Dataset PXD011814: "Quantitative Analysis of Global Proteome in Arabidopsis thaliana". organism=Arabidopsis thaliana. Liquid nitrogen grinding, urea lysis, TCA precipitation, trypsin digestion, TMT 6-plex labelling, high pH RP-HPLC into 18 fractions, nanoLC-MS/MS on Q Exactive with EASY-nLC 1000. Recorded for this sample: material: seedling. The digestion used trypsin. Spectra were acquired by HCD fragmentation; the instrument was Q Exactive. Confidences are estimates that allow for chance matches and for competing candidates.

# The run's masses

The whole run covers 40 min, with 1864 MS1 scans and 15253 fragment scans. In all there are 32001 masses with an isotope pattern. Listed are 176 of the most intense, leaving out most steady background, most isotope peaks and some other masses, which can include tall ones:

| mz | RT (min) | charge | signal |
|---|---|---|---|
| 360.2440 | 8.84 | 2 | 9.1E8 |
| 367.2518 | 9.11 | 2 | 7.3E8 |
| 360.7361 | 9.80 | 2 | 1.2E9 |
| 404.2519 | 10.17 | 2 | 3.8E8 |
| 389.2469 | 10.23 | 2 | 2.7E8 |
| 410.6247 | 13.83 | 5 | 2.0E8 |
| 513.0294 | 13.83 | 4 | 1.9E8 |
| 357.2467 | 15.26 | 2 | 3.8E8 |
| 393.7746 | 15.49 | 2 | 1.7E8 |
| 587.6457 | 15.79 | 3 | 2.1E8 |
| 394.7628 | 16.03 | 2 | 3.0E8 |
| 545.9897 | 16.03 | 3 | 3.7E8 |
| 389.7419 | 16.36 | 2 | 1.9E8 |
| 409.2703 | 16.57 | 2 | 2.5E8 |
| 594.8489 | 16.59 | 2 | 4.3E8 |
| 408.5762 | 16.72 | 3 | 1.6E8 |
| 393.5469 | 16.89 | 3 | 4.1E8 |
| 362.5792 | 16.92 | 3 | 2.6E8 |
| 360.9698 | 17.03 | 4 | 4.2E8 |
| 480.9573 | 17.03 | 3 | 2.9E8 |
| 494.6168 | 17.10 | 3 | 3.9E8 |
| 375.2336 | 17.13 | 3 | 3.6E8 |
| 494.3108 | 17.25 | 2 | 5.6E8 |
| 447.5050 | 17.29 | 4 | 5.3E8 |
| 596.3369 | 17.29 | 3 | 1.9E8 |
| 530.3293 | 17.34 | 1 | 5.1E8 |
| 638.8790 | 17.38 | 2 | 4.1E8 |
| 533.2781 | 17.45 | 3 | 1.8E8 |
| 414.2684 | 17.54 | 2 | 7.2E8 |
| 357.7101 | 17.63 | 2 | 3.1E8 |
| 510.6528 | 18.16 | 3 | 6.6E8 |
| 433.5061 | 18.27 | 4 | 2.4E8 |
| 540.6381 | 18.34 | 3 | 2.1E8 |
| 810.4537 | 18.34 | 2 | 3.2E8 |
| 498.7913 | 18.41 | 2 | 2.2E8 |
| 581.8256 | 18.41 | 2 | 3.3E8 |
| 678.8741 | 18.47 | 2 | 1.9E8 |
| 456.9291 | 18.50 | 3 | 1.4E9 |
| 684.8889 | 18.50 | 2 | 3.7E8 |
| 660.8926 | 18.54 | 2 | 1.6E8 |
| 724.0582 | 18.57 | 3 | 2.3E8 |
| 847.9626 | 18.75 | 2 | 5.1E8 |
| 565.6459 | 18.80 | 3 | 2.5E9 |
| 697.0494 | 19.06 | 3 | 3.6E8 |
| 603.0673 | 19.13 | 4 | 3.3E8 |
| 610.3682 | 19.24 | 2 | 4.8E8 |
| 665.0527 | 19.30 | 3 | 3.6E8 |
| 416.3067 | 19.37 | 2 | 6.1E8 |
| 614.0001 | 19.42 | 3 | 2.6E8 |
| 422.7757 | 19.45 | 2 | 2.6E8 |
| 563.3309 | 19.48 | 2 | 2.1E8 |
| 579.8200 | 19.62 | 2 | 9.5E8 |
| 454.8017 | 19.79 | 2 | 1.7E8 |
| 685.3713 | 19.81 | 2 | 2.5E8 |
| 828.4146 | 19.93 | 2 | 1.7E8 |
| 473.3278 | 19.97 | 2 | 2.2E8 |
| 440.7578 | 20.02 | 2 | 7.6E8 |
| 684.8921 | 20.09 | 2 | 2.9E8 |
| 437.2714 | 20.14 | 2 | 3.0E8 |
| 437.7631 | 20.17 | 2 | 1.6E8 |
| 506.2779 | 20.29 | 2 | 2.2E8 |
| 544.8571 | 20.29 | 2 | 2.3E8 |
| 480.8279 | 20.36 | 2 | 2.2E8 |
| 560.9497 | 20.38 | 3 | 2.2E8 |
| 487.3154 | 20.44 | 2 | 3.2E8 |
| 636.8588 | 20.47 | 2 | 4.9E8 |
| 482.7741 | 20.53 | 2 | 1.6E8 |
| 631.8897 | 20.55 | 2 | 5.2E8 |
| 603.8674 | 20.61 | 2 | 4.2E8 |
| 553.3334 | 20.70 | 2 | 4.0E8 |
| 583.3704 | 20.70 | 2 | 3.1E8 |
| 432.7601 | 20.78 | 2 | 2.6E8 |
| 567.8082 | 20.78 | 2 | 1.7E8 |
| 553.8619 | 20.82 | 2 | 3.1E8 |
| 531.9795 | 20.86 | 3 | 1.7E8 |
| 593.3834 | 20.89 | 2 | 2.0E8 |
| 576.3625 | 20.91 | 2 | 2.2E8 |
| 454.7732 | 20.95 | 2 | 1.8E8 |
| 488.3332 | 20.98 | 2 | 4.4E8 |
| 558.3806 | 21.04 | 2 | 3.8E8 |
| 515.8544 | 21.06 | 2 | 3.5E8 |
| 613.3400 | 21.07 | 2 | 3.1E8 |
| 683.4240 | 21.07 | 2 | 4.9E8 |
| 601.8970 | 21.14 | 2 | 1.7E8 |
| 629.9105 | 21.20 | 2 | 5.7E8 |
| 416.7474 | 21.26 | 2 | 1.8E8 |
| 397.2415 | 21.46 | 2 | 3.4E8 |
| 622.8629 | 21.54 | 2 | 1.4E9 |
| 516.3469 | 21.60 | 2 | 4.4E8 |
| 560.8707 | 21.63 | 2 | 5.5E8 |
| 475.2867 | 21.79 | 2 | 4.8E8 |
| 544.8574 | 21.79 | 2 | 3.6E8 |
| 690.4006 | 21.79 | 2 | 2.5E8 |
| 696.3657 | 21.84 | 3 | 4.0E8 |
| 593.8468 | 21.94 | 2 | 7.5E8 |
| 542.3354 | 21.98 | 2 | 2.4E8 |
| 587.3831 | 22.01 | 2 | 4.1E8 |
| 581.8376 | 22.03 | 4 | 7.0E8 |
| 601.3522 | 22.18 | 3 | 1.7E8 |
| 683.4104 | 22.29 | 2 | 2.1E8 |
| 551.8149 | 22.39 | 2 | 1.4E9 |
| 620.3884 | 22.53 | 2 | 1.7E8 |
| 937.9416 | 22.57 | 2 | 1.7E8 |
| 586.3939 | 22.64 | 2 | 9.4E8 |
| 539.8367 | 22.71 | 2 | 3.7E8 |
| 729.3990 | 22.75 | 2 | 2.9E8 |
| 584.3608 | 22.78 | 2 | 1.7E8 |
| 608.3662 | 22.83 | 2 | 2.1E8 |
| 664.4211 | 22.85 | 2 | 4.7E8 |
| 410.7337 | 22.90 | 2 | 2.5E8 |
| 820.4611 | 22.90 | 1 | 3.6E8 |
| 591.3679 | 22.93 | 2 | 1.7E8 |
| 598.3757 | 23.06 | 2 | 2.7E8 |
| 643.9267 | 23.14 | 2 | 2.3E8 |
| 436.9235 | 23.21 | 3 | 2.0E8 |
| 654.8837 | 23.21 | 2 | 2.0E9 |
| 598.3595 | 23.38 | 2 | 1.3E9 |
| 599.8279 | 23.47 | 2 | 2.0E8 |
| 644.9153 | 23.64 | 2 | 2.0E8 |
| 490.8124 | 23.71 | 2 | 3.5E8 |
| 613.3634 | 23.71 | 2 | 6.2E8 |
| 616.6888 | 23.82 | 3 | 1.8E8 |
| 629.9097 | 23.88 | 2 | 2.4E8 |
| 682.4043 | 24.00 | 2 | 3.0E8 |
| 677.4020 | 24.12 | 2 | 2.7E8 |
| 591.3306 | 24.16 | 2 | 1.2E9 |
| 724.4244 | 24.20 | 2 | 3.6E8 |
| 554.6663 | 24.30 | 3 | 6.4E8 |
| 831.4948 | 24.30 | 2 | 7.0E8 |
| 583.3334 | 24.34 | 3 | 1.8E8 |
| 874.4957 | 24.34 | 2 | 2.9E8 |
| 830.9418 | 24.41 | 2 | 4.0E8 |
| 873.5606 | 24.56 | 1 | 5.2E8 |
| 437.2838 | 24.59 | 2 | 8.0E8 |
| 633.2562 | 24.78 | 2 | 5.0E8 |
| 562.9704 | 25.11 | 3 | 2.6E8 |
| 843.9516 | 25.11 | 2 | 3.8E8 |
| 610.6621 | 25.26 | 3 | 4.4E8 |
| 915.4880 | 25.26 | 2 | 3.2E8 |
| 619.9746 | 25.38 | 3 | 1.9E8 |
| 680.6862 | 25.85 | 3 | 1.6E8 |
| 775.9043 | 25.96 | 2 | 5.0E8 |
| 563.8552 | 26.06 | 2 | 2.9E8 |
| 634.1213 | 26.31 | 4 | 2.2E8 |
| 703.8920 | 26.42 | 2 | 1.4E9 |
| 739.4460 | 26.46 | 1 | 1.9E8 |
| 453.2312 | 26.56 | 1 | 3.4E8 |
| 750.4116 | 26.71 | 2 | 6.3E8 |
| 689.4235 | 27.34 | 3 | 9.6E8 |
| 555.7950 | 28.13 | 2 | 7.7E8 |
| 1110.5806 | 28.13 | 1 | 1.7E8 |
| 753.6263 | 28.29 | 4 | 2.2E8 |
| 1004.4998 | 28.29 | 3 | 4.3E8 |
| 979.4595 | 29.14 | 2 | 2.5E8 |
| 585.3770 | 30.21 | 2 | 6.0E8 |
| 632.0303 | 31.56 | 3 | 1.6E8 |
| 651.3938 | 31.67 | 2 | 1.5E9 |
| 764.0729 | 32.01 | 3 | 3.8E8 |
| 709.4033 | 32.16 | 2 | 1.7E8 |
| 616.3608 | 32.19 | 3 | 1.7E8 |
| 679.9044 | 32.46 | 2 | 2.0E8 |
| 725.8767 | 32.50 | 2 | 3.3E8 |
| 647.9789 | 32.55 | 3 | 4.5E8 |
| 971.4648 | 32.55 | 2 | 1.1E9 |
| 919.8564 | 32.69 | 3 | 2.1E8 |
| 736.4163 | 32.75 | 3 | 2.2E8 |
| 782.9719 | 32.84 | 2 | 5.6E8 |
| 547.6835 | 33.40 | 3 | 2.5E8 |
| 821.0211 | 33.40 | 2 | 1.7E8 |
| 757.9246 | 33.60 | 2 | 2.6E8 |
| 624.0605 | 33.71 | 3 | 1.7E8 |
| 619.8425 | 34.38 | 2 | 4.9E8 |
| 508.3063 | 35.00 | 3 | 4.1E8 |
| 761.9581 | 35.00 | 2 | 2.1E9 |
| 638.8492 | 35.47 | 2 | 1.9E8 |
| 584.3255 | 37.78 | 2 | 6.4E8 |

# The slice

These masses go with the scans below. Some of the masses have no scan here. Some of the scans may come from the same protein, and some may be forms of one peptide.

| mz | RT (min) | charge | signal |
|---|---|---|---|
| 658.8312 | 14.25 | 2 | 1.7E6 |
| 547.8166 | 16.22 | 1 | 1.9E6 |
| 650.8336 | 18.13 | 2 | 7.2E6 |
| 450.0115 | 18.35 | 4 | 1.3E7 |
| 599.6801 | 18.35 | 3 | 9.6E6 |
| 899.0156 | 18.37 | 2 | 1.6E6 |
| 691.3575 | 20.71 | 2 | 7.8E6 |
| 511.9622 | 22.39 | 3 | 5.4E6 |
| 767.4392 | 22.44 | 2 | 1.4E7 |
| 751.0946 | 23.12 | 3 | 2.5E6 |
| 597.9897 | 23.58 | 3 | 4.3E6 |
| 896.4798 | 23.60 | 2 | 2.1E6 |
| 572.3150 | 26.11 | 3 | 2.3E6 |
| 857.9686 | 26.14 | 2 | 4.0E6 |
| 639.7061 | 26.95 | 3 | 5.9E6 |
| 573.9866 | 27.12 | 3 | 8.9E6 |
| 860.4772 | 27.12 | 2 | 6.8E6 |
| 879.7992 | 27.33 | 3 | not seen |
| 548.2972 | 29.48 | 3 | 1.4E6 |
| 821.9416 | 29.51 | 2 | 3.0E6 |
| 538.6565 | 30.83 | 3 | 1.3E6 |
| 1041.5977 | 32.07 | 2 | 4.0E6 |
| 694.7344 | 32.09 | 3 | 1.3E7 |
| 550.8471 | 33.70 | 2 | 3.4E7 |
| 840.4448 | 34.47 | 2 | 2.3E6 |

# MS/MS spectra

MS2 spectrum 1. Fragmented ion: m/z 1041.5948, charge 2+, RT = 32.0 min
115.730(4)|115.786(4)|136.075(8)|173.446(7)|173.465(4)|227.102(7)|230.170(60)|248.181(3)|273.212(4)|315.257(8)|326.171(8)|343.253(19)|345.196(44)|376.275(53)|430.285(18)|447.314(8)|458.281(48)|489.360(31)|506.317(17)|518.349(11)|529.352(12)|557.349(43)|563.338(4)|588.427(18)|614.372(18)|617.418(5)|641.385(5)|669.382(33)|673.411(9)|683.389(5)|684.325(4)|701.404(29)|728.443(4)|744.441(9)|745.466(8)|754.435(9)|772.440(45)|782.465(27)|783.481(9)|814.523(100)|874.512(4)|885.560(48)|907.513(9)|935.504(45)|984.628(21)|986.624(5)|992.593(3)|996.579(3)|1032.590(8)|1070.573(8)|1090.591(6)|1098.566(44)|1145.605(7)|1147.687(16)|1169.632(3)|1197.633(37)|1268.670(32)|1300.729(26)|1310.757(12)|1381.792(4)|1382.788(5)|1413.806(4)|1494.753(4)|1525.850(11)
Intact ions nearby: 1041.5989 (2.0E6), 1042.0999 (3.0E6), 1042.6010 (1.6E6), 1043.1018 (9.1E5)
Likeliest peptide: (tmt)-DLVGSAYYVAPEVLK(tmt)
ID confidence: 95%
Other possibilities: n/a
Source protein: Calcium-dependent protein kinase 3 (CPK3, Q42479) (or a close relative)
Peak assignments: 376.28: y1; 489.36: y2; 588.43: y3; 814.52: y5; 885.56: y6; 984.63: y7; 1147.69: y8; 1310.76: y9; 1381.79: y10; 1525.85: y12; 345.20: b1; 458.28: b2; 557.35: b3; 614.37: b4; 701.40: b5; 772.44: b6; 935.50: b7; 1098.57: b8; 1197.63: b9; 1268.67: b10; 1494.75: b12; 683.39: b5-H2O; 754.44: b6-H2O; 430.29: a2; 529.35: a3; 673.41: a5; 744.44: a6; 907.51: a7; 1070.57: a8; 1169.63: a9; 1032.59: prec-H2O^2; 227.10: int PE; 326.17: int PEV; 136.08: immonium Y; 230.17: whole tag; 1382.79: y10 iso1

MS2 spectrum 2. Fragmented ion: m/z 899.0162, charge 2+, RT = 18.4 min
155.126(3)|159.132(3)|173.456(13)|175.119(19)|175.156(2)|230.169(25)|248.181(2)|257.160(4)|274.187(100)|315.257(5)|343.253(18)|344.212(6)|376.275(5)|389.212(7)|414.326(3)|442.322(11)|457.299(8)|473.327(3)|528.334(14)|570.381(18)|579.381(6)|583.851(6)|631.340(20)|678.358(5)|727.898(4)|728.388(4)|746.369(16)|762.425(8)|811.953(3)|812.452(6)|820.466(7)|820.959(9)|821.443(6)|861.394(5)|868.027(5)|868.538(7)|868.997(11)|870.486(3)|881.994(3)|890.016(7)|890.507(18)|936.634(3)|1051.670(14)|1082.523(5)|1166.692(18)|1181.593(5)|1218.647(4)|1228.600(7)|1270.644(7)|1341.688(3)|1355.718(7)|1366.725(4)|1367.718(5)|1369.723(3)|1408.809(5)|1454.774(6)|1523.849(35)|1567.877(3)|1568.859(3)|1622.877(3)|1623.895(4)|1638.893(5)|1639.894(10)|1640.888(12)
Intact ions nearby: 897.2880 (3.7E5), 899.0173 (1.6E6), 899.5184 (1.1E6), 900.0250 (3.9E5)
Likeliest peptide: (tmt)-LVHK(tmt)DDIEDVR
ID confidence: 99%
Other possibilities: n/a
Source protein: Calcium-dependent protein kinase 3 (CPK3, Q42479)
Peak assignments: 175.12: y1; 274.19: y2; 389.21: y3; 631.34: y5; 746.37: y6; 861.39: y7; 1218.65: y8; 1355.72: y9; 678.36: y9^2; 1454.77: y10; 727.90: y10^2; 343.25: b1; 442.32: b2; 579.38: b3; 936.63: b4; 1051.67: b5; 1166.69: b6; 583.85: b6^2; 1408.81: b8; 1523.85: b9; 762.43: b9^2; 811.95: b10^2; 257.16: y2-NH3; 315.26: a1; 414.33: a2; 890.02: prec-H2O^2; 890.51: prec-NH3^2; 230.17: whole tag; 812.45: b10^2 iso1
Probably co-isolated: (tmt)-NLAPSSEGGGEPPK(tmt), charge 2, m/z 899.49; its peaks: 376.28: y1; 457.30: b2; 473.33: y2; 528.33: b3; 570.38: y3; 870.49: y7; 1228.60: b11; 1270.64: y11; 1341.69: y12

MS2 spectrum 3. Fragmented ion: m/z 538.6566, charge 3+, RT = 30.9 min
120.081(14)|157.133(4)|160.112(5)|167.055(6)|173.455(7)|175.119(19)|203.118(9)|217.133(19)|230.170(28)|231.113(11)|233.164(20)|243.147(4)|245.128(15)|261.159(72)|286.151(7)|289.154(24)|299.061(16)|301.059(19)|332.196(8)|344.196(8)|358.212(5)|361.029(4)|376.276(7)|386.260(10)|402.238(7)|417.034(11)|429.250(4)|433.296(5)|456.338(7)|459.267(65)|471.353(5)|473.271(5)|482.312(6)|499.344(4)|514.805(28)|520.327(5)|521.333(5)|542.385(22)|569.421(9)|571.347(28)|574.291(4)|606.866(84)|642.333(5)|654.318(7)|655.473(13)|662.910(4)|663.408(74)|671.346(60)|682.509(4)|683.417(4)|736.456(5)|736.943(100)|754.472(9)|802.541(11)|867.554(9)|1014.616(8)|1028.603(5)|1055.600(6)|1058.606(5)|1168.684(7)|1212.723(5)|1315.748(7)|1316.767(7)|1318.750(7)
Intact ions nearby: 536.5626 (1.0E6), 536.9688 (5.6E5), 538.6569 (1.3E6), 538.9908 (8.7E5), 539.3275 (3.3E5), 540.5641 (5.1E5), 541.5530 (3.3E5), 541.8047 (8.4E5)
Likeliest peptide: no reliable match

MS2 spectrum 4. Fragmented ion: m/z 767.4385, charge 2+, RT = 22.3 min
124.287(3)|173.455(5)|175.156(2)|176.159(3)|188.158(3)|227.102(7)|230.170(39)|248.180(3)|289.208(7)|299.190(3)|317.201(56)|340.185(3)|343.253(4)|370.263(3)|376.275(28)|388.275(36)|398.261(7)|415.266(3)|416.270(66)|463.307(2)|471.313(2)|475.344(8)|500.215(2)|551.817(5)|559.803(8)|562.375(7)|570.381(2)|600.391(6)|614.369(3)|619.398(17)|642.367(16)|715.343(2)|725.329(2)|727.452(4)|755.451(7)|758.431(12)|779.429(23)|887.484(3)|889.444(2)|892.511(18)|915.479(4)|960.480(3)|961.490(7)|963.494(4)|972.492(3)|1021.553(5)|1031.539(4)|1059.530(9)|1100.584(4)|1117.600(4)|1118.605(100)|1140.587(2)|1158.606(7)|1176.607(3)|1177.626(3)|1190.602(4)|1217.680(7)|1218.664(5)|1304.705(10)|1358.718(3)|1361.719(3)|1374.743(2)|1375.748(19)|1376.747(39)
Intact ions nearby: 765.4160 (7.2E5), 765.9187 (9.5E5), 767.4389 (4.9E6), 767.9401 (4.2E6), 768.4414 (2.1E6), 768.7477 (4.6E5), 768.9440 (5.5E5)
Likeliest peptide: (tmt)-SVPELC(cam)GSVK(tmt)
ID confidence: 99%
Other possibilities: n/a
Source protein: Bifunctional monothiol glutaredoxin-S16, chloroplastic (GRXS16, Q8H7F6)
Peak assignments: 376.28: y1; 475.34: y2; 562.38: y3; 619.40: y4; 779.43: y5; 892.51: y6; 1021.55: y7; 1118.61: y8; 559.80: y8^2; 1217.68: y9; 317.20: b1; 416.27: b2; 642.37: b4; 755.45: b5; 915.48: b6; 972.49: b7; 1059.53: b8; 1158.61: b9; 398.26: b2-H2O; 1140.59: b9-H2O; 289.21: a1; 388.28: a2; 614.37: a4; 727.45: a5; 887.48: a6; 1031.54: a8; 758.43: prec-H2O^2; 227.10: int PE; 340.19: int PEL; 500.22: int PELC(cam); 230.17: whole tag

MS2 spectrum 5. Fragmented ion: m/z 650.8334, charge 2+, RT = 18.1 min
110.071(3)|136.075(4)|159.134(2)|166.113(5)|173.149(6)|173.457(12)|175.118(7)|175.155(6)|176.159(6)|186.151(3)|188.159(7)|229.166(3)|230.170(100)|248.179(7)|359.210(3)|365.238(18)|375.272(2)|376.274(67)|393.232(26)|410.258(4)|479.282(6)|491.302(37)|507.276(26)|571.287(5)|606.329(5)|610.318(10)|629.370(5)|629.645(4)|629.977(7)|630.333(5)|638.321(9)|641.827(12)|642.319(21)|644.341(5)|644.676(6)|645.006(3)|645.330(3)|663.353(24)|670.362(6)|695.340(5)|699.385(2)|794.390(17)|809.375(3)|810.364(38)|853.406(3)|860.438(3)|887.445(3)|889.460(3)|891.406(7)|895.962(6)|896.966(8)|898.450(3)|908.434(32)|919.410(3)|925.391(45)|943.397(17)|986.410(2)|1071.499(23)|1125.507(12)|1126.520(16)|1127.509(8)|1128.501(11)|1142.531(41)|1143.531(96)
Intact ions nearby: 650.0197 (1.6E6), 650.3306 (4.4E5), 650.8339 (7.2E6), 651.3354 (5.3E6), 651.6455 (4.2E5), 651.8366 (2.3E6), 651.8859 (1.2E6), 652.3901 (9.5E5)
Likeliest peptide: (tmt)-YNMGDDK(tmt)
ID confidence: 99%
Other possibilities: n/a
Source protein: Calcium-dependent protein kinase 3 (CPK3, Q42479)
Peak assignments: 376.27: y1; 491.30: y2; 606.33: y3; 663.35: y4; 794.39: y5; 908.43: y6; 393.23: b1; 507.28: b2; 638.32: b3; 695.34: b4; 810.36: b5; 925.39: b6; 891.41: y6-NH3; 365.24: a1; 479.28: a2; 610.32: a3; 641.83: prec-H2O^2; 642.32: prec-NH3^2; 136.08: immonium Y; 230.17: whole tag

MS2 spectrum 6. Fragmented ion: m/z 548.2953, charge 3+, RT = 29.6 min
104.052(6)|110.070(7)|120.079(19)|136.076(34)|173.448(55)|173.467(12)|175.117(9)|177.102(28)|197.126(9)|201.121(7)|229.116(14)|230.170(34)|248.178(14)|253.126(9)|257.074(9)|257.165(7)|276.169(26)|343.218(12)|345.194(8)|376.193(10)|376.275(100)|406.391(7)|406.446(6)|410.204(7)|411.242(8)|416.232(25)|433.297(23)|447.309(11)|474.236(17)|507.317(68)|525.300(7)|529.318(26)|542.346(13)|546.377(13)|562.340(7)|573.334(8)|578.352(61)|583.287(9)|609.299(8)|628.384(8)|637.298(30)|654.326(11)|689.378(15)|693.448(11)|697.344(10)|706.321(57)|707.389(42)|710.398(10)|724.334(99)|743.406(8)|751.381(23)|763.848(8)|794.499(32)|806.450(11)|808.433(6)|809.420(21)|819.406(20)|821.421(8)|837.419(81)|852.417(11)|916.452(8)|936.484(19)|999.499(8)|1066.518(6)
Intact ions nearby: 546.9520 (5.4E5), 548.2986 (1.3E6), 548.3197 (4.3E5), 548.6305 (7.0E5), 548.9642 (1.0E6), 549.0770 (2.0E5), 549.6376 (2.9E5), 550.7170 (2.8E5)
Likeliest peptide: (tmt)-DEYSLVEAMK(tmt)
ID confidence: 99%
Other possibilities: n/a
Source protein: ATP-citrate synthase beta chain protein 1 (ACLB-1, Q9C522)
Peak assignments: 376.28: y1; 507.32: y2; 578.35: y3; 707.39: y4; 806.45: y5; 345.19: b1; 474.24: b2; 637.30: b3; 724.33: b4; 837.42: b5; 936.48: b6; 689.38: y4-H2O; 706.32: b4-H2O; 819.41: b5-H2O; 609.30: a3; 809.42: a5; 201.12: int SL; 229.12: int VE; 104.05: immonium M; 136.08: immonium Y; 230.17: whole tag

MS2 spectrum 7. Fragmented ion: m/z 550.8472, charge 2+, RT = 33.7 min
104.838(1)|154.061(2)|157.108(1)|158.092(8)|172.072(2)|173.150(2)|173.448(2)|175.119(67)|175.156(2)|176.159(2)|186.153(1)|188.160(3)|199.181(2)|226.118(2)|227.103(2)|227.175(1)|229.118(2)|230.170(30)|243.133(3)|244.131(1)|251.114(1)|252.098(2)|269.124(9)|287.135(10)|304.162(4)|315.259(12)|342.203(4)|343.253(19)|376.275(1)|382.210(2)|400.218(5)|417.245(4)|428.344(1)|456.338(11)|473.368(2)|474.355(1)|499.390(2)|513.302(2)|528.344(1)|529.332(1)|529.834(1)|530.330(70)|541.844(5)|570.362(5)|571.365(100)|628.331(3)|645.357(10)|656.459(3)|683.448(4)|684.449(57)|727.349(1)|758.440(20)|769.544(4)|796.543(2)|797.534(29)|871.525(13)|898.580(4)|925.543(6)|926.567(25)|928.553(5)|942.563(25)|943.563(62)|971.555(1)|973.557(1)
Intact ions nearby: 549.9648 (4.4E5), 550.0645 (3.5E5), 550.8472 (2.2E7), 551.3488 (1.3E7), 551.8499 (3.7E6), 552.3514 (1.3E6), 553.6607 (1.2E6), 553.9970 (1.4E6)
Likeliest peptide: (tmt)-LLDLLER
ID confidence: 50%
Other possibilities: (tmt)-ILDLIER, 50%
The I/L forms fit the peaks equally well.
Source protein: Carotenoid 9,10(9',10')-cleavage dioxygenase 1 (CCD1, O65572)
Peak assignments, taking the likeliest candidate: 175.12: y1; 304.16: y2; 417.25: y3; 530.33: y4; 645.36: y5; 758.44: y6; 343.25: b1; 456.34: b2; 571.37: b3; 684.45: b4; 797.53: b5; 157.11: y1-H2O; 158.09: y1-NH3; 287.14: y2-NH3; 400.22: y3-NH3; 513.30: y4-NH3; 628.33: y5-NH3; 315.26: a1; 428.34: a2; 656.46: a4; 769.54: a5; 541.84: prec-H2O^2; 199.18: int LL-CO; 227.18: int LL; 229.12: int LD; 243.13: int LE; 342.20: int LDL; 230.17: whole tag

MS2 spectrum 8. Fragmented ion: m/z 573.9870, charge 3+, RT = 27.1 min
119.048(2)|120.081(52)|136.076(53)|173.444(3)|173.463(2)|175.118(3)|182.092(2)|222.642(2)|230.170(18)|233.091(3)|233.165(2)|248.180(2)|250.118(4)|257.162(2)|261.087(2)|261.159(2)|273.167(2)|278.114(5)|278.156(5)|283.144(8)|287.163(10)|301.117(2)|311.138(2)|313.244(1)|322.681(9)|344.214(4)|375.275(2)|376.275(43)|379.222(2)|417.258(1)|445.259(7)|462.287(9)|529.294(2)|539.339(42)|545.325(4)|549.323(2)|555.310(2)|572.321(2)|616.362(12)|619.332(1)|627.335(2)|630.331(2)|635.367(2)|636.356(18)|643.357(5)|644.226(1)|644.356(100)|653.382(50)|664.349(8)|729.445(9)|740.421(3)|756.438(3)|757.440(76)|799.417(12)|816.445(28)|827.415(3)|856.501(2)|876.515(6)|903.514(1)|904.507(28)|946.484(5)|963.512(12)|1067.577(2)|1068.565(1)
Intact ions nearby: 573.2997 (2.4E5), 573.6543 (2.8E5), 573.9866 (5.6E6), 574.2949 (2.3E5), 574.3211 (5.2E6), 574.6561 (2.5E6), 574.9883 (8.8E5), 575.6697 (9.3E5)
Likeliest peptide: (tmt)-NTQALFYNYK(tmt)
ID confidence: 99%
Other possibilities: n/a
Source protein: ATP-citrate synthase beta chain protein 1 (ACLB-1, Q9C522)
Peak assignments: 376.28: y1; 539.34: y2; 653.38: y3; 816.45: y4; 963.51: y5; 344.21: b1; 445.26: b2; 644.36: b4; 757.44: b5; 904.51: b6; 1067.58: b7; 635.37: y3-H2O; 636.36: y3-NH3; 799.42: y4-NH3; 946.48: y5-NH3; 555.31: b3-H2O; 627.34: b4-NH3; 740.42: b5-NH3; 545.33: a3; 616.36: a4; 729.45: a5; 876.52: a6; 233.17: int LF-CO; 250.12: int YN-CO; 261.16: int LF; 278.11: int YN; 283.14: int FY-CO; 311.14: int FY; 120.08: immonium F; 136.08: immonium Y; 230.17: whole tag

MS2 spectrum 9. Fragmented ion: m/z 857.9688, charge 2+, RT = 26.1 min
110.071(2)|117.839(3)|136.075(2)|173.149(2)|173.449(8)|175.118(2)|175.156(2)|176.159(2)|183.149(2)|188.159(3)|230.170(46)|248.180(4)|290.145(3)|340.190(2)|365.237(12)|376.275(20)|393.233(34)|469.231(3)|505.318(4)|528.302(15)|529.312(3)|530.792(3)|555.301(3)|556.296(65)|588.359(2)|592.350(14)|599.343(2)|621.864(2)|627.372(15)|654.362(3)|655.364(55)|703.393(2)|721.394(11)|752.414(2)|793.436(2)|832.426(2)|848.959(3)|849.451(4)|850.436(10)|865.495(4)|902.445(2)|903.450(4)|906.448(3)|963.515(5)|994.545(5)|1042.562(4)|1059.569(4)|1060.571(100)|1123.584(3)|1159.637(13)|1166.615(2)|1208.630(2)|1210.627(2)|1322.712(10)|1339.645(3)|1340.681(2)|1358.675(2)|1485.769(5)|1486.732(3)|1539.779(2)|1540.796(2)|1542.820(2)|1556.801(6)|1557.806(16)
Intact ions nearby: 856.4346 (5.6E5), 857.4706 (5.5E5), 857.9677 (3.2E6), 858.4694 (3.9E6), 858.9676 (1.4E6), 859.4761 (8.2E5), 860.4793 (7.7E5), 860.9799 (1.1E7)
Likeliest peptide: (tmt)-YYVPLEESEK(tmt)
ID confidence: 99%
Other possibilities: n/a
Source protein: AP-2 complex subunit sigma (AP17, Q84WL9)
Peak assignments: 376.28: y1; 505.32: y2; 592.35: y3; 721.39: y4; 850.44: y5; 963.52: y6; 1060.57: y7; 530.79: y7^2; 1159.64: y8; 1322.71: y9; 393.23: b1; 556.30: b2; 655.36: b3; 752.41: b4; 865.50: b5; 994.55: b6; 1123.58: b7; 1210.63: b8; 1339.65: b9; 832.43: y5-H2O; 1042.56: y7-H2O; 365.24: a1; 528.30: a2; 627.37: a3; 848.96: prec-H2O^2; 849.45: prec-NH3^2; 469.23: int PLEE; 136.08: immonium Y; 230.17: whole tag

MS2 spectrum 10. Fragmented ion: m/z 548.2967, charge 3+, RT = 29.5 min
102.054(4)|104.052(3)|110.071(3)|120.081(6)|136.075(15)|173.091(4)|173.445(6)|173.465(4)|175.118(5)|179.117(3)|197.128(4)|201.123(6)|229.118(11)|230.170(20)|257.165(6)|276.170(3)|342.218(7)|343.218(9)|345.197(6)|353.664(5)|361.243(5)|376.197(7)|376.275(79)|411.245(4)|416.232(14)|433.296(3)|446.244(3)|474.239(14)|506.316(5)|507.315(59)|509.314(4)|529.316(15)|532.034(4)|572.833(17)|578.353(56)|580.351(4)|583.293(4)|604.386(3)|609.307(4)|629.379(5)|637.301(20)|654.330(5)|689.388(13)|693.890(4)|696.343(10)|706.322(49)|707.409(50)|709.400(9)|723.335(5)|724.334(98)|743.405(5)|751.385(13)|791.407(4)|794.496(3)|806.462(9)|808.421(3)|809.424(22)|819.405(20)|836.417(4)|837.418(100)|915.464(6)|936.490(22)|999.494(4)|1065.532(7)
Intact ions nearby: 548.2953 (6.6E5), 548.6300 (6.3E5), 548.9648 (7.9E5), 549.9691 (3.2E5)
The same precursor as scan 6 and at about the same time. Recurring here: that scan's b3, b4, b5, b6, y1, y2, y3 and y5.
Likeliest peptide: (tmt)-DEYSLVEAMK(tmt)
ID confidence: 99%
Other possibilities: n/a
Source protein: ATP-citrate synthase beta chain protein 1 (ACLB-1, Q9C522)
Peak assignments: 376.28: y1; 507.32: y2; 578.35: y3; 806.46: y5; 345.20: b1; 474.24: b2; 637.30: b3; 724.33: b4; 837.42: b5; 936.49: b6; 1065.53: b7; 689.39: y4-H2O; 706.32: b4-H2O; 819.41: b5-H2O; 446.24: a2; 609.31: a3; 696.34: a4; 809.42: a5; 201.12: int SL; 229.12: int VE; 102.05: immonium E; 104.05: immonium M; 136.08: immonium Y; 230.17: whole tag

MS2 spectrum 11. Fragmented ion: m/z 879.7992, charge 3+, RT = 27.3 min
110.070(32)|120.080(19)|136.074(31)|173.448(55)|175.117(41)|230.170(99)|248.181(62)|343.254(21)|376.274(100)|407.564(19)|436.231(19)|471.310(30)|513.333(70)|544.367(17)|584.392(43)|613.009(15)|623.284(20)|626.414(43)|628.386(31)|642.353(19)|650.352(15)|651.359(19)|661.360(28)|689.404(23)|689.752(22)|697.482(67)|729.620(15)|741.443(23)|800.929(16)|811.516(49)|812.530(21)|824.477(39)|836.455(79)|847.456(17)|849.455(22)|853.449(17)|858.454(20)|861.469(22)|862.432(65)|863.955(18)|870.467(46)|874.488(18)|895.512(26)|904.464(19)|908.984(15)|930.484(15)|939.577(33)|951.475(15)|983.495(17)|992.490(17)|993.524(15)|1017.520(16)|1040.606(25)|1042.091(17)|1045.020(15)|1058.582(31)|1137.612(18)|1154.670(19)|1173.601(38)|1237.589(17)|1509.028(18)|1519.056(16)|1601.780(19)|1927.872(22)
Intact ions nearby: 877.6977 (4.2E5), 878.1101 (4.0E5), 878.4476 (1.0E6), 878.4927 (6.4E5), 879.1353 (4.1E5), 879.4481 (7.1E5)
Likeliest peptide: (tmt)-IQLLNQTNM(ox)VDYAM(ox)DIHK(tmt)
ID confidence: 99%
Other possibilities: n/a
Source protein: Eukaryotic translation initiation factor 3 subunit E (TIF3E1, Q9C5Z3)
Peak assignments: 376.27: y1; 513.33: y2; 626.41: y3; 741.44: y4; 1237.59: y8; 343.25: b1; 471.31: b2; 584.39: b3; 697.48: b4; 811.52: b5; 939.58: b6; 1154.67: b8; 824.48: y5-CH4SO; 870.47: y5-H2O; 436.23: y5-NH3^2; 895.51: y6-CH4SO; 1058.58: y7-CH4SO; 1173.60: y8-CH4SO; 858.45: prec-CH4SO^3; 110.07: immonium H; 136.07: immonium Y; 230.17: whole tag

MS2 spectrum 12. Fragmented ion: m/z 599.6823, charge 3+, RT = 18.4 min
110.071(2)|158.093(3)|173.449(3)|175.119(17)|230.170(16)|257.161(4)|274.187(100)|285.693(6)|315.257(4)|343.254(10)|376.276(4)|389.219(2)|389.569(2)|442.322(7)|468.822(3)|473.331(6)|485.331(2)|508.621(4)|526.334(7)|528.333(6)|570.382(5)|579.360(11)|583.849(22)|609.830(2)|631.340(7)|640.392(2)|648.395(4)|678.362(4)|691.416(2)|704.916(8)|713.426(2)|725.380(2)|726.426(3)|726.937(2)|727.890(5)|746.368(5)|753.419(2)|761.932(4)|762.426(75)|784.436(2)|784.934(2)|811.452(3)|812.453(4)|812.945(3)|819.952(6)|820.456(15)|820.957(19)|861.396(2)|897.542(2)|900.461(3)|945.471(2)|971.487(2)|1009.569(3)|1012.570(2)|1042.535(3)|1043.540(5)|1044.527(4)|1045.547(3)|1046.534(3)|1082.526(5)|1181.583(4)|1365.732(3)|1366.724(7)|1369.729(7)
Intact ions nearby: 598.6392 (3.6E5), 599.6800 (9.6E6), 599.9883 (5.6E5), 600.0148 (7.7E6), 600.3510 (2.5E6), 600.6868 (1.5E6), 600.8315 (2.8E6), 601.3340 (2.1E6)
The same neutral mass as scan 2, at another charge and at about the same time. Recurring here: that scan's b9^2, y1, y2, y5, y6, y7, y9^2 and y10^2.
Likeliest peptide: (tmt)-LVHK(tmt)DDIEDVR
ID confidence: 99%
Other possibilities: n/a
Source protein: Calcium-dependent protein kinase 3 (CPK3, Q42479)
Peak assignments: 175.12: y1; 274.19: y2; 631.34: y5; 746.37: y6; 861.40: y7; 609.83: y8^2; 678.36: y9^2; 727.89: y10^2; 343.25: b1; 442.32: b2; 468.82: b4^2; 526.33: b5^2; 583.85: b6^2; 640.39: b7^2; 704.92: b8^2; 762.43: b9^2; 158.09: y1-NH3; 257.16: y2-NH3; 753.42: b9-H2O^2; 315.26: a1; 725.38: int HK(tmt)DD; 110.07: immonium H; 230.17: whole tag

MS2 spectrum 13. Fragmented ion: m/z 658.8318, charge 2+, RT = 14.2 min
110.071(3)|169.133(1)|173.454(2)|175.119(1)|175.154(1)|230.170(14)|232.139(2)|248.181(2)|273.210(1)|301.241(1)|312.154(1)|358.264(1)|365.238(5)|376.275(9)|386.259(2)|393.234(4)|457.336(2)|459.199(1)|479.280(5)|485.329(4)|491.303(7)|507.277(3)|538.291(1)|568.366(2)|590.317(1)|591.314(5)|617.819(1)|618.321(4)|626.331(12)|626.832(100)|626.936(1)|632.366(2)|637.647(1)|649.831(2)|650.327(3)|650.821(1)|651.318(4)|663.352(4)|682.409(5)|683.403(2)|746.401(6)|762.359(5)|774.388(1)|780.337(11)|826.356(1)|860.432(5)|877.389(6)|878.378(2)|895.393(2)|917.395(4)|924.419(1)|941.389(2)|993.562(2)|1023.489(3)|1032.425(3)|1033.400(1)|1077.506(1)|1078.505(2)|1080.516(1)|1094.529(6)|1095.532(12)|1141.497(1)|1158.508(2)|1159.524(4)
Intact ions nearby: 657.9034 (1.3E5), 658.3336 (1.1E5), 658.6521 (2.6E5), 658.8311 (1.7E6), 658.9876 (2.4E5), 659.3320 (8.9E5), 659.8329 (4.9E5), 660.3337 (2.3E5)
Against scan 5, this peptide measures about 16.00 Da heavier. The peaks in common include that scan's b1, b2, y1, y2 and y4. Shifted by that mass: that scan's b5 to 826.36, b6 to 941.39.
Likeliest peptide: (tmt)-YNM(ox)GDDK(tmt)
ID confidence: 99%
Other possibilities: n/a
Source protein: Calcium-dependent protein kinase 3 (CPK3, Q42479)
Peak assignments: 376.28: y1; 491.30: y2; 663.35: y4; 393.23: b1; 507.28: b2; 826.36: b5; 941.39: b6; 358.26: y1-H2O; 860.43: y6-CH4SO; 590.32: b3-CH4SO; 762.36: b5-CH4SO; 877.39: b6-CH4SO; 365.24: a1; 479.28: a2; 626.83: prec-CH4SO^2; 649.83: prec-H2O^2; 230.17: whole tag; 650.33: prec-H2O^2 iso1

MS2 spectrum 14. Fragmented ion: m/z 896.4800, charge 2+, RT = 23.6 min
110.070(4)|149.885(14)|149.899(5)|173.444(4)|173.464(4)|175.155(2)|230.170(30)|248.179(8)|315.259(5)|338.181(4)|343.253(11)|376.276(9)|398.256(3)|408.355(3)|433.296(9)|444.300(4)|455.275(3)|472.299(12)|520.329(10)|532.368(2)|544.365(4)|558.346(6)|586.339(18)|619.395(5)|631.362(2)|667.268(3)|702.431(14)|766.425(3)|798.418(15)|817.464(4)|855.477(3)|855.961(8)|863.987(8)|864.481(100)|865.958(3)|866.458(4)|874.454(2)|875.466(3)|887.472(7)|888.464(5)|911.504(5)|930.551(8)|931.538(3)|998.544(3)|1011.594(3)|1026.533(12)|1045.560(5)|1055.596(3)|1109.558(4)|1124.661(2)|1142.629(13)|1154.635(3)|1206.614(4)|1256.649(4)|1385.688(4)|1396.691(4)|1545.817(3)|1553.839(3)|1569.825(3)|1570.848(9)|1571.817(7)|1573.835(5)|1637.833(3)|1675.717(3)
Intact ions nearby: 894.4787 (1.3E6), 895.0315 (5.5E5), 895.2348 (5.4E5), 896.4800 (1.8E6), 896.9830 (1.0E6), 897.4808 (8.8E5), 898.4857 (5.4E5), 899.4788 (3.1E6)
Likeliest peptide: (tmt)-LENPDLDM(ox)VSGK(tmt)
ID confidence: 99%
Other possibilities: n/a
Source protein: Carotenoid 9,10(9',10')-cleavage dioxygenase 1 (CCD1, O65572)
Peak assignments: 376.28: y1; 433.30: y2; 520.33: y3; 619.40: y4; 766.43: y5; 1109.56: y8; 1206.61: y9; 343.25: b1; 472.30: b2; 586.34: b3; 798.42: b5; 911.50: b6; 1026.53: b7; 702.43: y5-CH4SO; 817.46: y6-CH4SO; 1142.63: y9-CH4SO; 315.26: a1; 444.30: a2; 558.35: a3; 864.48: prec-CH4SO^2; 887.47: prec-H2O^2; 230.17: whole tag

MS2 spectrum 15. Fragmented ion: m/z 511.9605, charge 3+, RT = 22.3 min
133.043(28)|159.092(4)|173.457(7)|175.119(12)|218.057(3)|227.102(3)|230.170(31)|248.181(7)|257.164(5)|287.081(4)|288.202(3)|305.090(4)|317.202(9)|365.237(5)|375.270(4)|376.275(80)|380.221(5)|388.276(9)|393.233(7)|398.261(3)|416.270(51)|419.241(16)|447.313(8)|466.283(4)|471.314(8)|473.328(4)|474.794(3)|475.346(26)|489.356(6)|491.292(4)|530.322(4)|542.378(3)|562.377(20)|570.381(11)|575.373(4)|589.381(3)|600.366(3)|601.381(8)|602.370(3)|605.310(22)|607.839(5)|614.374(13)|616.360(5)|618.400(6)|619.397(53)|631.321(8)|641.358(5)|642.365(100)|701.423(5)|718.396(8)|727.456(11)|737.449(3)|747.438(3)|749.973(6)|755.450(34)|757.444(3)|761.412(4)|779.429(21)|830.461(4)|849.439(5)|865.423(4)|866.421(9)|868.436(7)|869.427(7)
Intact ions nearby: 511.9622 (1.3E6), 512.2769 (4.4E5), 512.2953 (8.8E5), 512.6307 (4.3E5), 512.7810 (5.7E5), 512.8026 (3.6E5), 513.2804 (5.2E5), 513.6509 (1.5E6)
Same neutral mass as scan 4, in a different charge state and at about the same time. Recurring here: that scan's b2, b4, b5, y1, y2, y3, y4 and y5.
Likeliest peptide: (tmt)-SVPELC(cam)GSVK(tmt)
ID confidence: 99%
Other possibilities: n/a
Source protein: Bifunctional monothiol glutaredoxin-S16, chloroplastic (GRXS16, Q8H7F6)
Peak assignments: 376.28: y1; 475.35: y2; 562.38: y3; 619.40: y4; 779.43: y5; 317.20: b1; 416.27: b2; 642.37: b4; 755.45: b5; 601.38: y4-H2O; 602.37: y4-NH3; 761.41: y5-H2O; 398.26: b2-H2O; 388.28: a2; 614.37: a4; 727.46: a5; 218.06: int C(cam)G; 227.10: int PE; 287.08: int C(cam)GS-H2O; 305.09: int C(cam)GS; 133.04: immonium C(cam); 230.17: whole tag

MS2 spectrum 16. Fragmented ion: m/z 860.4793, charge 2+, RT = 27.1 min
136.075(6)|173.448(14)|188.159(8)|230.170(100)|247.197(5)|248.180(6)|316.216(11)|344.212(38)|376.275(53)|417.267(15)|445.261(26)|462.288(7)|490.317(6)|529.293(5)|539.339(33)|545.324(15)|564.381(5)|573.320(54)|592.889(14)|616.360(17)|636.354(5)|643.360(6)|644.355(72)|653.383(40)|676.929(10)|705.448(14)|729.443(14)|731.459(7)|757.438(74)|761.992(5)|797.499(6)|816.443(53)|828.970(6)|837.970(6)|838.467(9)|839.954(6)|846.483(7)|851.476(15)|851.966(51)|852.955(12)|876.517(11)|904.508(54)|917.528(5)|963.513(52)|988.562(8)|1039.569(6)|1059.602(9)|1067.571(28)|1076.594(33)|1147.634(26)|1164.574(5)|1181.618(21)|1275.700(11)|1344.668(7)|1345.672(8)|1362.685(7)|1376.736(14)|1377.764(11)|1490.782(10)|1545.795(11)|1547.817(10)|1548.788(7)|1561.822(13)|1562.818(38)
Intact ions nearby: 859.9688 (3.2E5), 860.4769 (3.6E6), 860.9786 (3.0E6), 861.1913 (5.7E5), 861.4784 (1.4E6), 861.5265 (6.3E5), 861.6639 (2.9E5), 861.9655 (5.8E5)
The same neutral mass as scan 8, at another charge and at about the same time. Recurring here: that scan's b5, b6, b7, y1, y2, y3, y4 and y5.
Likeliest peptide: (tmt)-NTQALFYNYK(tmt)
ID confidence: 99%
Other possibilities: n/a
Source protein: ATP-citrate synthase beta chain protein 1 (ACLB-1, Q9C522)
Peak assignments: 376.28: y1; 539.34: y2; 653.38: y3; 816.44: y4; 963.51: y5; 1076.59: y6; 1147.63: y7; 1275.70: y8; 1376.74: y9; 344.21: b1; 445.26: b2; 573.32: b3; 644.36: b4; 757.44: b5; 904.51: b6; 1067.57: b7; 1181.62: b8; 1344.67: b9; 636.35: y3-NH3; 316.22: a1; 417.27: a2; 545.32: a3; 616.36: a4; 729.44: a5; 876.52: a6; 851.48: prec-H2O^2; 851.97: prec-NH3^2; 136.08: immonium Y; 230.17: whole tag; 1345.67: b9 iso1

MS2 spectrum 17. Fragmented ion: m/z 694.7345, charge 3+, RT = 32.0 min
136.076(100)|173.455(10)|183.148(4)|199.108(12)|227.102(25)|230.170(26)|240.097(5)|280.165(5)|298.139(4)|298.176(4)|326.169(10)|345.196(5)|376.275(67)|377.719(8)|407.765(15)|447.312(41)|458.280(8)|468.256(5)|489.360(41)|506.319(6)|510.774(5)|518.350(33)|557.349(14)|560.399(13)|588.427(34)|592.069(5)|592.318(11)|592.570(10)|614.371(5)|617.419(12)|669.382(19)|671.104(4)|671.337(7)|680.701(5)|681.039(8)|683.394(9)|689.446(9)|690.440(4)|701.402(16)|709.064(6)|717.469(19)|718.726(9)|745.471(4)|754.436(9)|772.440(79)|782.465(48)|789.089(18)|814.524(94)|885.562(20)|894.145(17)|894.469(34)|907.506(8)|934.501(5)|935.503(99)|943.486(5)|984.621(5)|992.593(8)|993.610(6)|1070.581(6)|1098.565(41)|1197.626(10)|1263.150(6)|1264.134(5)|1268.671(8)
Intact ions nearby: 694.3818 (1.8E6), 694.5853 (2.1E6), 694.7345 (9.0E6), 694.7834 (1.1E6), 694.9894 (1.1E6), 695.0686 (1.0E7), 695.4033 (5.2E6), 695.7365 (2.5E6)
Same neutral mass as scan 1, in a different charge state and at about the same time. Shared peaks include that scan's b9, b10, y1, y2, y3, y5, y6 and y7.
Likeliest peptide: (tmt)-DLVGSAYYVAPEVLK(tmt)
ID confidence: 95%
Other possibilities: n/a
Source protein: Calcium-dependent protein kinase 3 (CPK3, Q42479) (or a close relative)
Peak assignments: 376.28: y1; 489.36: y2; 588.43: y3; 717.47: y4; 814.52: y5; 407.77: y5^2; 885.56: y6; 984.62: y7; 345.20: b1; 458.28: b2; 557.35: b3; 614.37: b4; 701.40: b5; 772.44: b6; 935.50: b7; 1098.57: b8; 1197.63: b9; 1268.67: b10; 683.39: b5-H2O; 907.51: a7; 199.11: int PE-CO; 227.10: int PE; 298.14: int APE; 326.17: int PEV; 136.08: immonium Y; 230.17: whole tag

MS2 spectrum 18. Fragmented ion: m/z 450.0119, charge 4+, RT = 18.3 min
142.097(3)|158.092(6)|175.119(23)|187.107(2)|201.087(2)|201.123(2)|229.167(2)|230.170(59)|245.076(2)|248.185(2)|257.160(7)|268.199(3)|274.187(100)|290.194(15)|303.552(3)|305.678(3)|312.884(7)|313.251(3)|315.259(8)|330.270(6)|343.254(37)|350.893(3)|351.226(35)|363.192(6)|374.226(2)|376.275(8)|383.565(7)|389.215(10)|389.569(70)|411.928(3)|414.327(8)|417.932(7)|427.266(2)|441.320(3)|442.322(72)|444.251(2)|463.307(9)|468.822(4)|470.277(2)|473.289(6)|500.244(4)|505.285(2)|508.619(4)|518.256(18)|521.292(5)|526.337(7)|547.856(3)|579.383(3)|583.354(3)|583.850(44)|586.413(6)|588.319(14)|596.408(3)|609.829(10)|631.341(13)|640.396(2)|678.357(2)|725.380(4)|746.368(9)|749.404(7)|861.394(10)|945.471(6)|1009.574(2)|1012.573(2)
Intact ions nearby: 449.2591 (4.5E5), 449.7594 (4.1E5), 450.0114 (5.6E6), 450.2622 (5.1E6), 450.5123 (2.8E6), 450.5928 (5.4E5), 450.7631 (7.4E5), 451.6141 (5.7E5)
The same neutral mass as scan 2, at another charge and at about the same time. The peaks in common include that scan's b6^2, y1, y2, y3, y5, y6, y7 and y9^2.
Likeliest peptide: (tmt)-LVHK(tmt)DDIEDVR
ID confidence: 99%
Other possibilities: n/a
Source protein: Calcium-dependent protein kinase 3 (CPK3, Q42479)
Peak assignments: 175.12: y1; 274.19: y2; 389.22: y3; 518.26: y4; 631.34: y5; 746.37: y6; 861.39: y7; 609.83: y8^2; 678.36: y9^2; 343.25: b1; 442.32: b2; 579.38: b3; 290.19: b3^2; 468.82: b4^2; 312.88: b4^3; 526.34: b5^2; 351.23: b5^3; 583.85: b6^2; 389.57: b6^3; 640.40: b7^2; 427.27: b7^3; 470.28: b8^3; 508.62: b9^3; 158.09: y1-NH3; 257.16: y2-NH3; 500.24: y4-H2O; 315.26: a1; 414.33: a2; 245.08: int ED; 473.29: int K(tmt)D; 588.32: int K(tmt)DD; 725.38: int HK(tmt)DD; 230.17: whole tag

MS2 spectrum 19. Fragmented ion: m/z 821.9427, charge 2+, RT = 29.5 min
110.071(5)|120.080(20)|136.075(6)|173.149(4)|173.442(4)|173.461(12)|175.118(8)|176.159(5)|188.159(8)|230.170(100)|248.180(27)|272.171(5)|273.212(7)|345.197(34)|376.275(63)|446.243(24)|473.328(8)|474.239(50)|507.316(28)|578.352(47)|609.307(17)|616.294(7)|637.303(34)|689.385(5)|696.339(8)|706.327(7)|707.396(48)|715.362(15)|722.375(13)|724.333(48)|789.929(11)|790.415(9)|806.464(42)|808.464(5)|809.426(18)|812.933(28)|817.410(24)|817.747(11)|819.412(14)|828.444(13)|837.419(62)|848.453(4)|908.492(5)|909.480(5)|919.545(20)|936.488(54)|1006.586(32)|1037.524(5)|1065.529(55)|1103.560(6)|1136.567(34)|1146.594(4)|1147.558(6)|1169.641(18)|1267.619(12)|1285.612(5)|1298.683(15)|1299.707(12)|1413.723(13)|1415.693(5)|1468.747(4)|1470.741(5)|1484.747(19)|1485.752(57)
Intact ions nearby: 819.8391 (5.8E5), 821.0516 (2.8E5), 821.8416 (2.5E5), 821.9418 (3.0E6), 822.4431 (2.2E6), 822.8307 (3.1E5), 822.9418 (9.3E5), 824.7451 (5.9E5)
The same neutral mass as scan 10, at another charge and at about the same time. The peaks in common include that scan's b4, b5, b6, b7, y1, y2, y3 and y5.
Likeliest peptide: (tmt)-DEYSLVEAMK(tmt)
ID confidence: 99%
Other possibilities: n/a
Source protein: ATP-citrate synthase beta chain protein 1 (ACLB-1, Q9C522)
Peak assignments: 376.28: y1; 507.32: y2; 578.35: y3; 707.40: y4; 806.46: y5; 919.55: y6; 1006.59: y7; 1169.64: y8; 1298.68: y9; 345.20: b1; 474.24: b2; 637.30: b3; 724.33: b4; 837.42: b5; 936.49: b6; 1065.53: b7; 1136.57: b8; 689.39: y4-H2O; 706.33: b4-H2O; 819.41: b5-H2O; 446.24: a2; 609.31: a3; 696.34: a4; 809.43: a5; 908.49: a6; 812.93: prec-H2O^2; 136.08: immonium Y; 230.17: whole tag

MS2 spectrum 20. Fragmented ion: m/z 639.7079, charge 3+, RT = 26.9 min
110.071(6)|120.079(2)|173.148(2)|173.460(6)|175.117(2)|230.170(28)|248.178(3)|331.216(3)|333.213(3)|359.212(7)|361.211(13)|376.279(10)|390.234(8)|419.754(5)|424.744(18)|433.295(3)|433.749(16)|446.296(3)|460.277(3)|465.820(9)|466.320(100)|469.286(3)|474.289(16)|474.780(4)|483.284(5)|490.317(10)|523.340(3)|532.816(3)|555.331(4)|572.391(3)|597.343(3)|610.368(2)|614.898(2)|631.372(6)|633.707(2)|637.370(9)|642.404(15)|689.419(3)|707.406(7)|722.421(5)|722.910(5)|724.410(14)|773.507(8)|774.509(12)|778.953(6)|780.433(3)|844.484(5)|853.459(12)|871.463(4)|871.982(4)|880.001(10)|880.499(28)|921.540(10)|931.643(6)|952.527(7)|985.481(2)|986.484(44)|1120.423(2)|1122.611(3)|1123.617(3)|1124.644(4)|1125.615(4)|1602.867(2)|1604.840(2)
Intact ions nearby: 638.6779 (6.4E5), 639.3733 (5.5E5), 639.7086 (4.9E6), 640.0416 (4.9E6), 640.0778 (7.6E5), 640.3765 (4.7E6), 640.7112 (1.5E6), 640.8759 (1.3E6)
Likeliest peptide: (tmt)-MIYSFDPTK(tmt)K(tmt)
ID confidence: 99%
Other possibilities: n/a
Source protein: Carotenoid 9,10(9',10')-cleavage dioxygenase 1 (CCD1, O65572)
Peak assignments: 376.28: y1; 931.64: y4; 466.32: y4^2; 722.42: y8^2; 778.95: y9^2; 361.21: b1; 474.29: b2; 637.37: b3; 871.46: b5; 986.48: b6; 853.46: b5-H2O; 333.21: a1; 446.30: a2; 633.71: prec-H2O^3; 120.08: immonium F; 230.17: whole tag

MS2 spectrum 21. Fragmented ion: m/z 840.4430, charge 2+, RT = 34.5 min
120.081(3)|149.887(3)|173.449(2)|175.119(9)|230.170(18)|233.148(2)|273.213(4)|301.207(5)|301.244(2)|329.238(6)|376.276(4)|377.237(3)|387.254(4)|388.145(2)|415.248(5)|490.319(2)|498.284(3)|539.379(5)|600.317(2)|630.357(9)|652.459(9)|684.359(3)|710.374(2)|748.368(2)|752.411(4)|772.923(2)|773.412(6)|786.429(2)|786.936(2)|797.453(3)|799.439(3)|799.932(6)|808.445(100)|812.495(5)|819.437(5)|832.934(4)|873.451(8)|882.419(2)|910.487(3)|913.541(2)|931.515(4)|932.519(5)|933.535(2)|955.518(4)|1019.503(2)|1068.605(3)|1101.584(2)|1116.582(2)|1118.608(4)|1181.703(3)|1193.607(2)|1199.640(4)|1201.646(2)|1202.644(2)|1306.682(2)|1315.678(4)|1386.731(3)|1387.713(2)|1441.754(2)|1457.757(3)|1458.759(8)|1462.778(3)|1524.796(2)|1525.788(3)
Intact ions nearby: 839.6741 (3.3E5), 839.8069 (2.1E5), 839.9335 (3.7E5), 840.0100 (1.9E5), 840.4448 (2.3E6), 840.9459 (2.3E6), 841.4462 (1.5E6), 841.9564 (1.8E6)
Likeliest peptide: (tmt)-ANM(ox)WLGTLLMER
ID confidence: 90%
Other possibilities: n/a
Source protein: CobW C-terminal domain-containing protein (At1g80480, A0A654ESB2)
Peak assignments: 175.12: y1; 819.44: y7; 932.52: y8; 1118.61: y9; 301.21: b1; 415.25: b2; 748.37: b4; 1019.50: b7; 1101.58: y9-NH3; 1315.68: y11-CH4SO; 498.28: b3-CH4SO; 797.45: b5-CH4SO; 955.52: b7-CH4SO; 1068.61: b8-CH4SO; 273.21: a1; 387.25: a2; 808.45: prec-CH4SO^2; 230.17: whole tag

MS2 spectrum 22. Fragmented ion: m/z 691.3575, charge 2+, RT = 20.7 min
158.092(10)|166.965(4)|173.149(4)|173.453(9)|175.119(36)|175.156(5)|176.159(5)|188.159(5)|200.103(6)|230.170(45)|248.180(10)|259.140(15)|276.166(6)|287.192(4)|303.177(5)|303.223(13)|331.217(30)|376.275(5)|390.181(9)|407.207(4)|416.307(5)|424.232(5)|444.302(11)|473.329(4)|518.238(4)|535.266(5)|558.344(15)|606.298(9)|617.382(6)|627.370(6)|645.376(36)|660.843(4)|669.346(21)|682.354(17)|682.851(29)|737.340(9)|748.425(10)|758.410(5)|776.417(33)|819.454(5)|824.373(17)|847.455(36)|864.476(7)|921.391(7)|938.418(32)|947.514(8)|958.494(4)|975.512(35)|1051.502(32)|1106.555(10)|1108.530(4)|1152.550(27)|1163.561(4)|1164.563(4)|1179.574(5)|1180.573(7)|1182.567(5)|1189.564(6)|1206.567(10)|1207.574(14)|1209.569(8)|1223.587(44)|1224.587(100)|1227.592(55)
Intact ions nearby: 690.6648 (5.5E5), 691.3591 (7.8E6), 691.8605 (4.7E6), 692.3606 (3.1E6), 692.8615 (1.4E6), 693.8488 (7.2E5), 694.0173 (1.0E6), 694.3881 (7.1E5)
Likeliest peptide: (tmt)-TINSMAQMTR
ID confidence: 99%
Other possibilities: n/a
Source protein: CobW C-terminal domain-containing protein (At1g80480, A0A654ESB2)
Peak assignments: 175.12: y1; 276.17: y2; 407.21: y3; 535.27: y4; 606.30: y5; 737.34: y6; 824.37: y7; 938.42: y8; 1051.50: y9; 331.22: b1; 444.30: b2; 558.34: b3; 645.38: b4; 776.42: b5; 847.46: b6; 975.51: b7; 1106.56: b8; 158.09: y1-NH3; 259.14: y2-NH3; 390.18: y3-NH3; 518.24: y4-NH3; 921.39: y8-NH3; 627.37: b4-H2O; 758.41: b5-H2O; 958.49: b7-NH3; 303.22: a1; 416.31: a2; 617.38: a4; 748.43: a5; 819.45: a6; 947.51: a7; 682.35: prec-H2O^2; 682.85: prec-NH3^2; 200.10: int AQ; 230.17: whole tag

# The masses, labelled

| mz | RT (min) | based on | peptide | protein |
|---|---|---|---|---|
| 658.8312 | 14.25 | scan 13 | (tmt)-YNM(ox)GDDK(tmt) | CPK3 |
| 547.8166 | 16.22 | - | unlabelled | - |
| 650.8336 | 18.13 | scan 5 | (tmt)-YNMGDDK(tmt) | CPK3 |
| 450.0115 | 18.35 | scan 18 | (tmt)-LVHK(tmt)DDIEDVR | CPK3 |
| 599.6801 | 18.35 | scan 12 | (tmt)-LVHK(tmt)DDIEDVR | CPK3 |
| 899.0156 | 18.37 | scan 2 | (tmt)-LVHK(tmt)DDIEDVR | CPK3 |
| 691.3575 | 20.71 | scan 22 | (tmt)-TINSMAQMTR | CobW C-terminal domain-containing protein (A0A654ESB2) |
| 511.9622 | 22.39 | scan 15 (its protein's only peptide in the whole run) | (tmt)-SVPELC(cam)GSVK(tmt) | GRXS16 (rests on one peptide) |
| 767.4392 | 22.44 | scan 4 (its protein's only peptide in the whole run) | (tmt)-SVPELC(cam)GSVK(tmt) | GRXS16 (rests on one peptide) |
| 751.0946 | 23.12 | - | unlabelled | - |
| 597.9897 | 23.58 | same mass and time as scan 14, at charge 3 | (tmt)-LENPDLDM(ox)VSGK(tmt) | CCD1 |
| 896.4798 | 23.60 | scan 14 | (tmt)-LENPDLDM(ox)VSGK(tmt) | CCD1 |
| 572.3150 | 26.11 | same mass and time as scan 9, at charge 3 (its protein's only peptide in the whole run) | (tmt)-YYVPLEESEK(tmt) | AP17 (rests on one peptide) |
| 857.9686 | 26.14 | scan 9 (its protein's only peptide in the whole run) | (tmt)-YYVPLEESEK(tmt) | AP17 (rests on one peptide) |
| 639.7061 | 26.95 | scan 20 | (tmt)-MIYSFDPTK(tmt)K(tmt) | CCD1 |
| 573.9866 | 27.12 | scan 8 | (tmt)-NTQALFYNYK(tmt) | ACLB-1 |
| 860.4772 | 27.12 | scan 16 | (tmt)-NTQALFYNYK(tmt) | ACLB-1 |
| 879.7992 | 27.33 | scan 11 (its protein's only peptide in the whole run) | (tmt)-IQLLNQTNM(ox)VDYAM(ox)DIHK(tmt) | TIF3E1 (rests on one peptide) |
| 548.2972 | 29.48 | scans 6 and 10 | (tmt)-DEYSLVEAMK(tmt) | ACLB-1 |
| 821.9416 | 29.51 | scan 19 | (tmt)-DEYSLVEAMK(tmt) | ACLB-1 |
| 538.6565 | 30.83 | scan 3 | unlabelled | - |
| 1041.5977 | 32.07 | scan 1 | (tmt)-DLVGSAYYVAPEVLK(tmt) | CPK3 (or a close relative) |
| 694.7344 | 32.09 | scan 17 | (tmt)-DLVGSAYYVAPEVLK(tmt) | CPK3 (or a close relative) |
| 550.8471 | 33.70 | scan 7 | (tmt)-LLDLLER (I or L uncertain) | CCD1 |
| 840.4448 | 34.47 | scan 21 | (tmt)-ANM(ox)WLGTLLMER | CobW C-terminal domain-containing protein (A0A654ESB2) |

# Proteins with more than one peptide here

- Scans 1, 2, 5, 12, 13, 17 and 18: 3 peptides of Calcium-dependent protein kinase 3 (CPK3, Q42479). These scans cover residues 114-124, 238-252 and 483-489 of its 529 residues. 1 of the peptides could also come from a close relative.
- Scans 6, 8, 10, 16 and 19: 2 peptides of ATP-citrate synthase beta chain protein 1 (ACLB-1, Q9C522). These scans cover residues 10-19 and 236-245 of its 608 residues.
- Scans 7, 14 and 20: 3 peptides of Carotenoid 9,10(9',10')-cleavage dioxygenase 1 (CCD1, O65572). These scans cover residues 26-32, 299-308 and 354-365 of its 538 residues.
- Scans 21 and 22: 2 peptides of CobW C-terminal domain-containing protein (At1g80480, A0A654ESB2). These scans cover residues 268-277 and 365-376 of its 444 residues.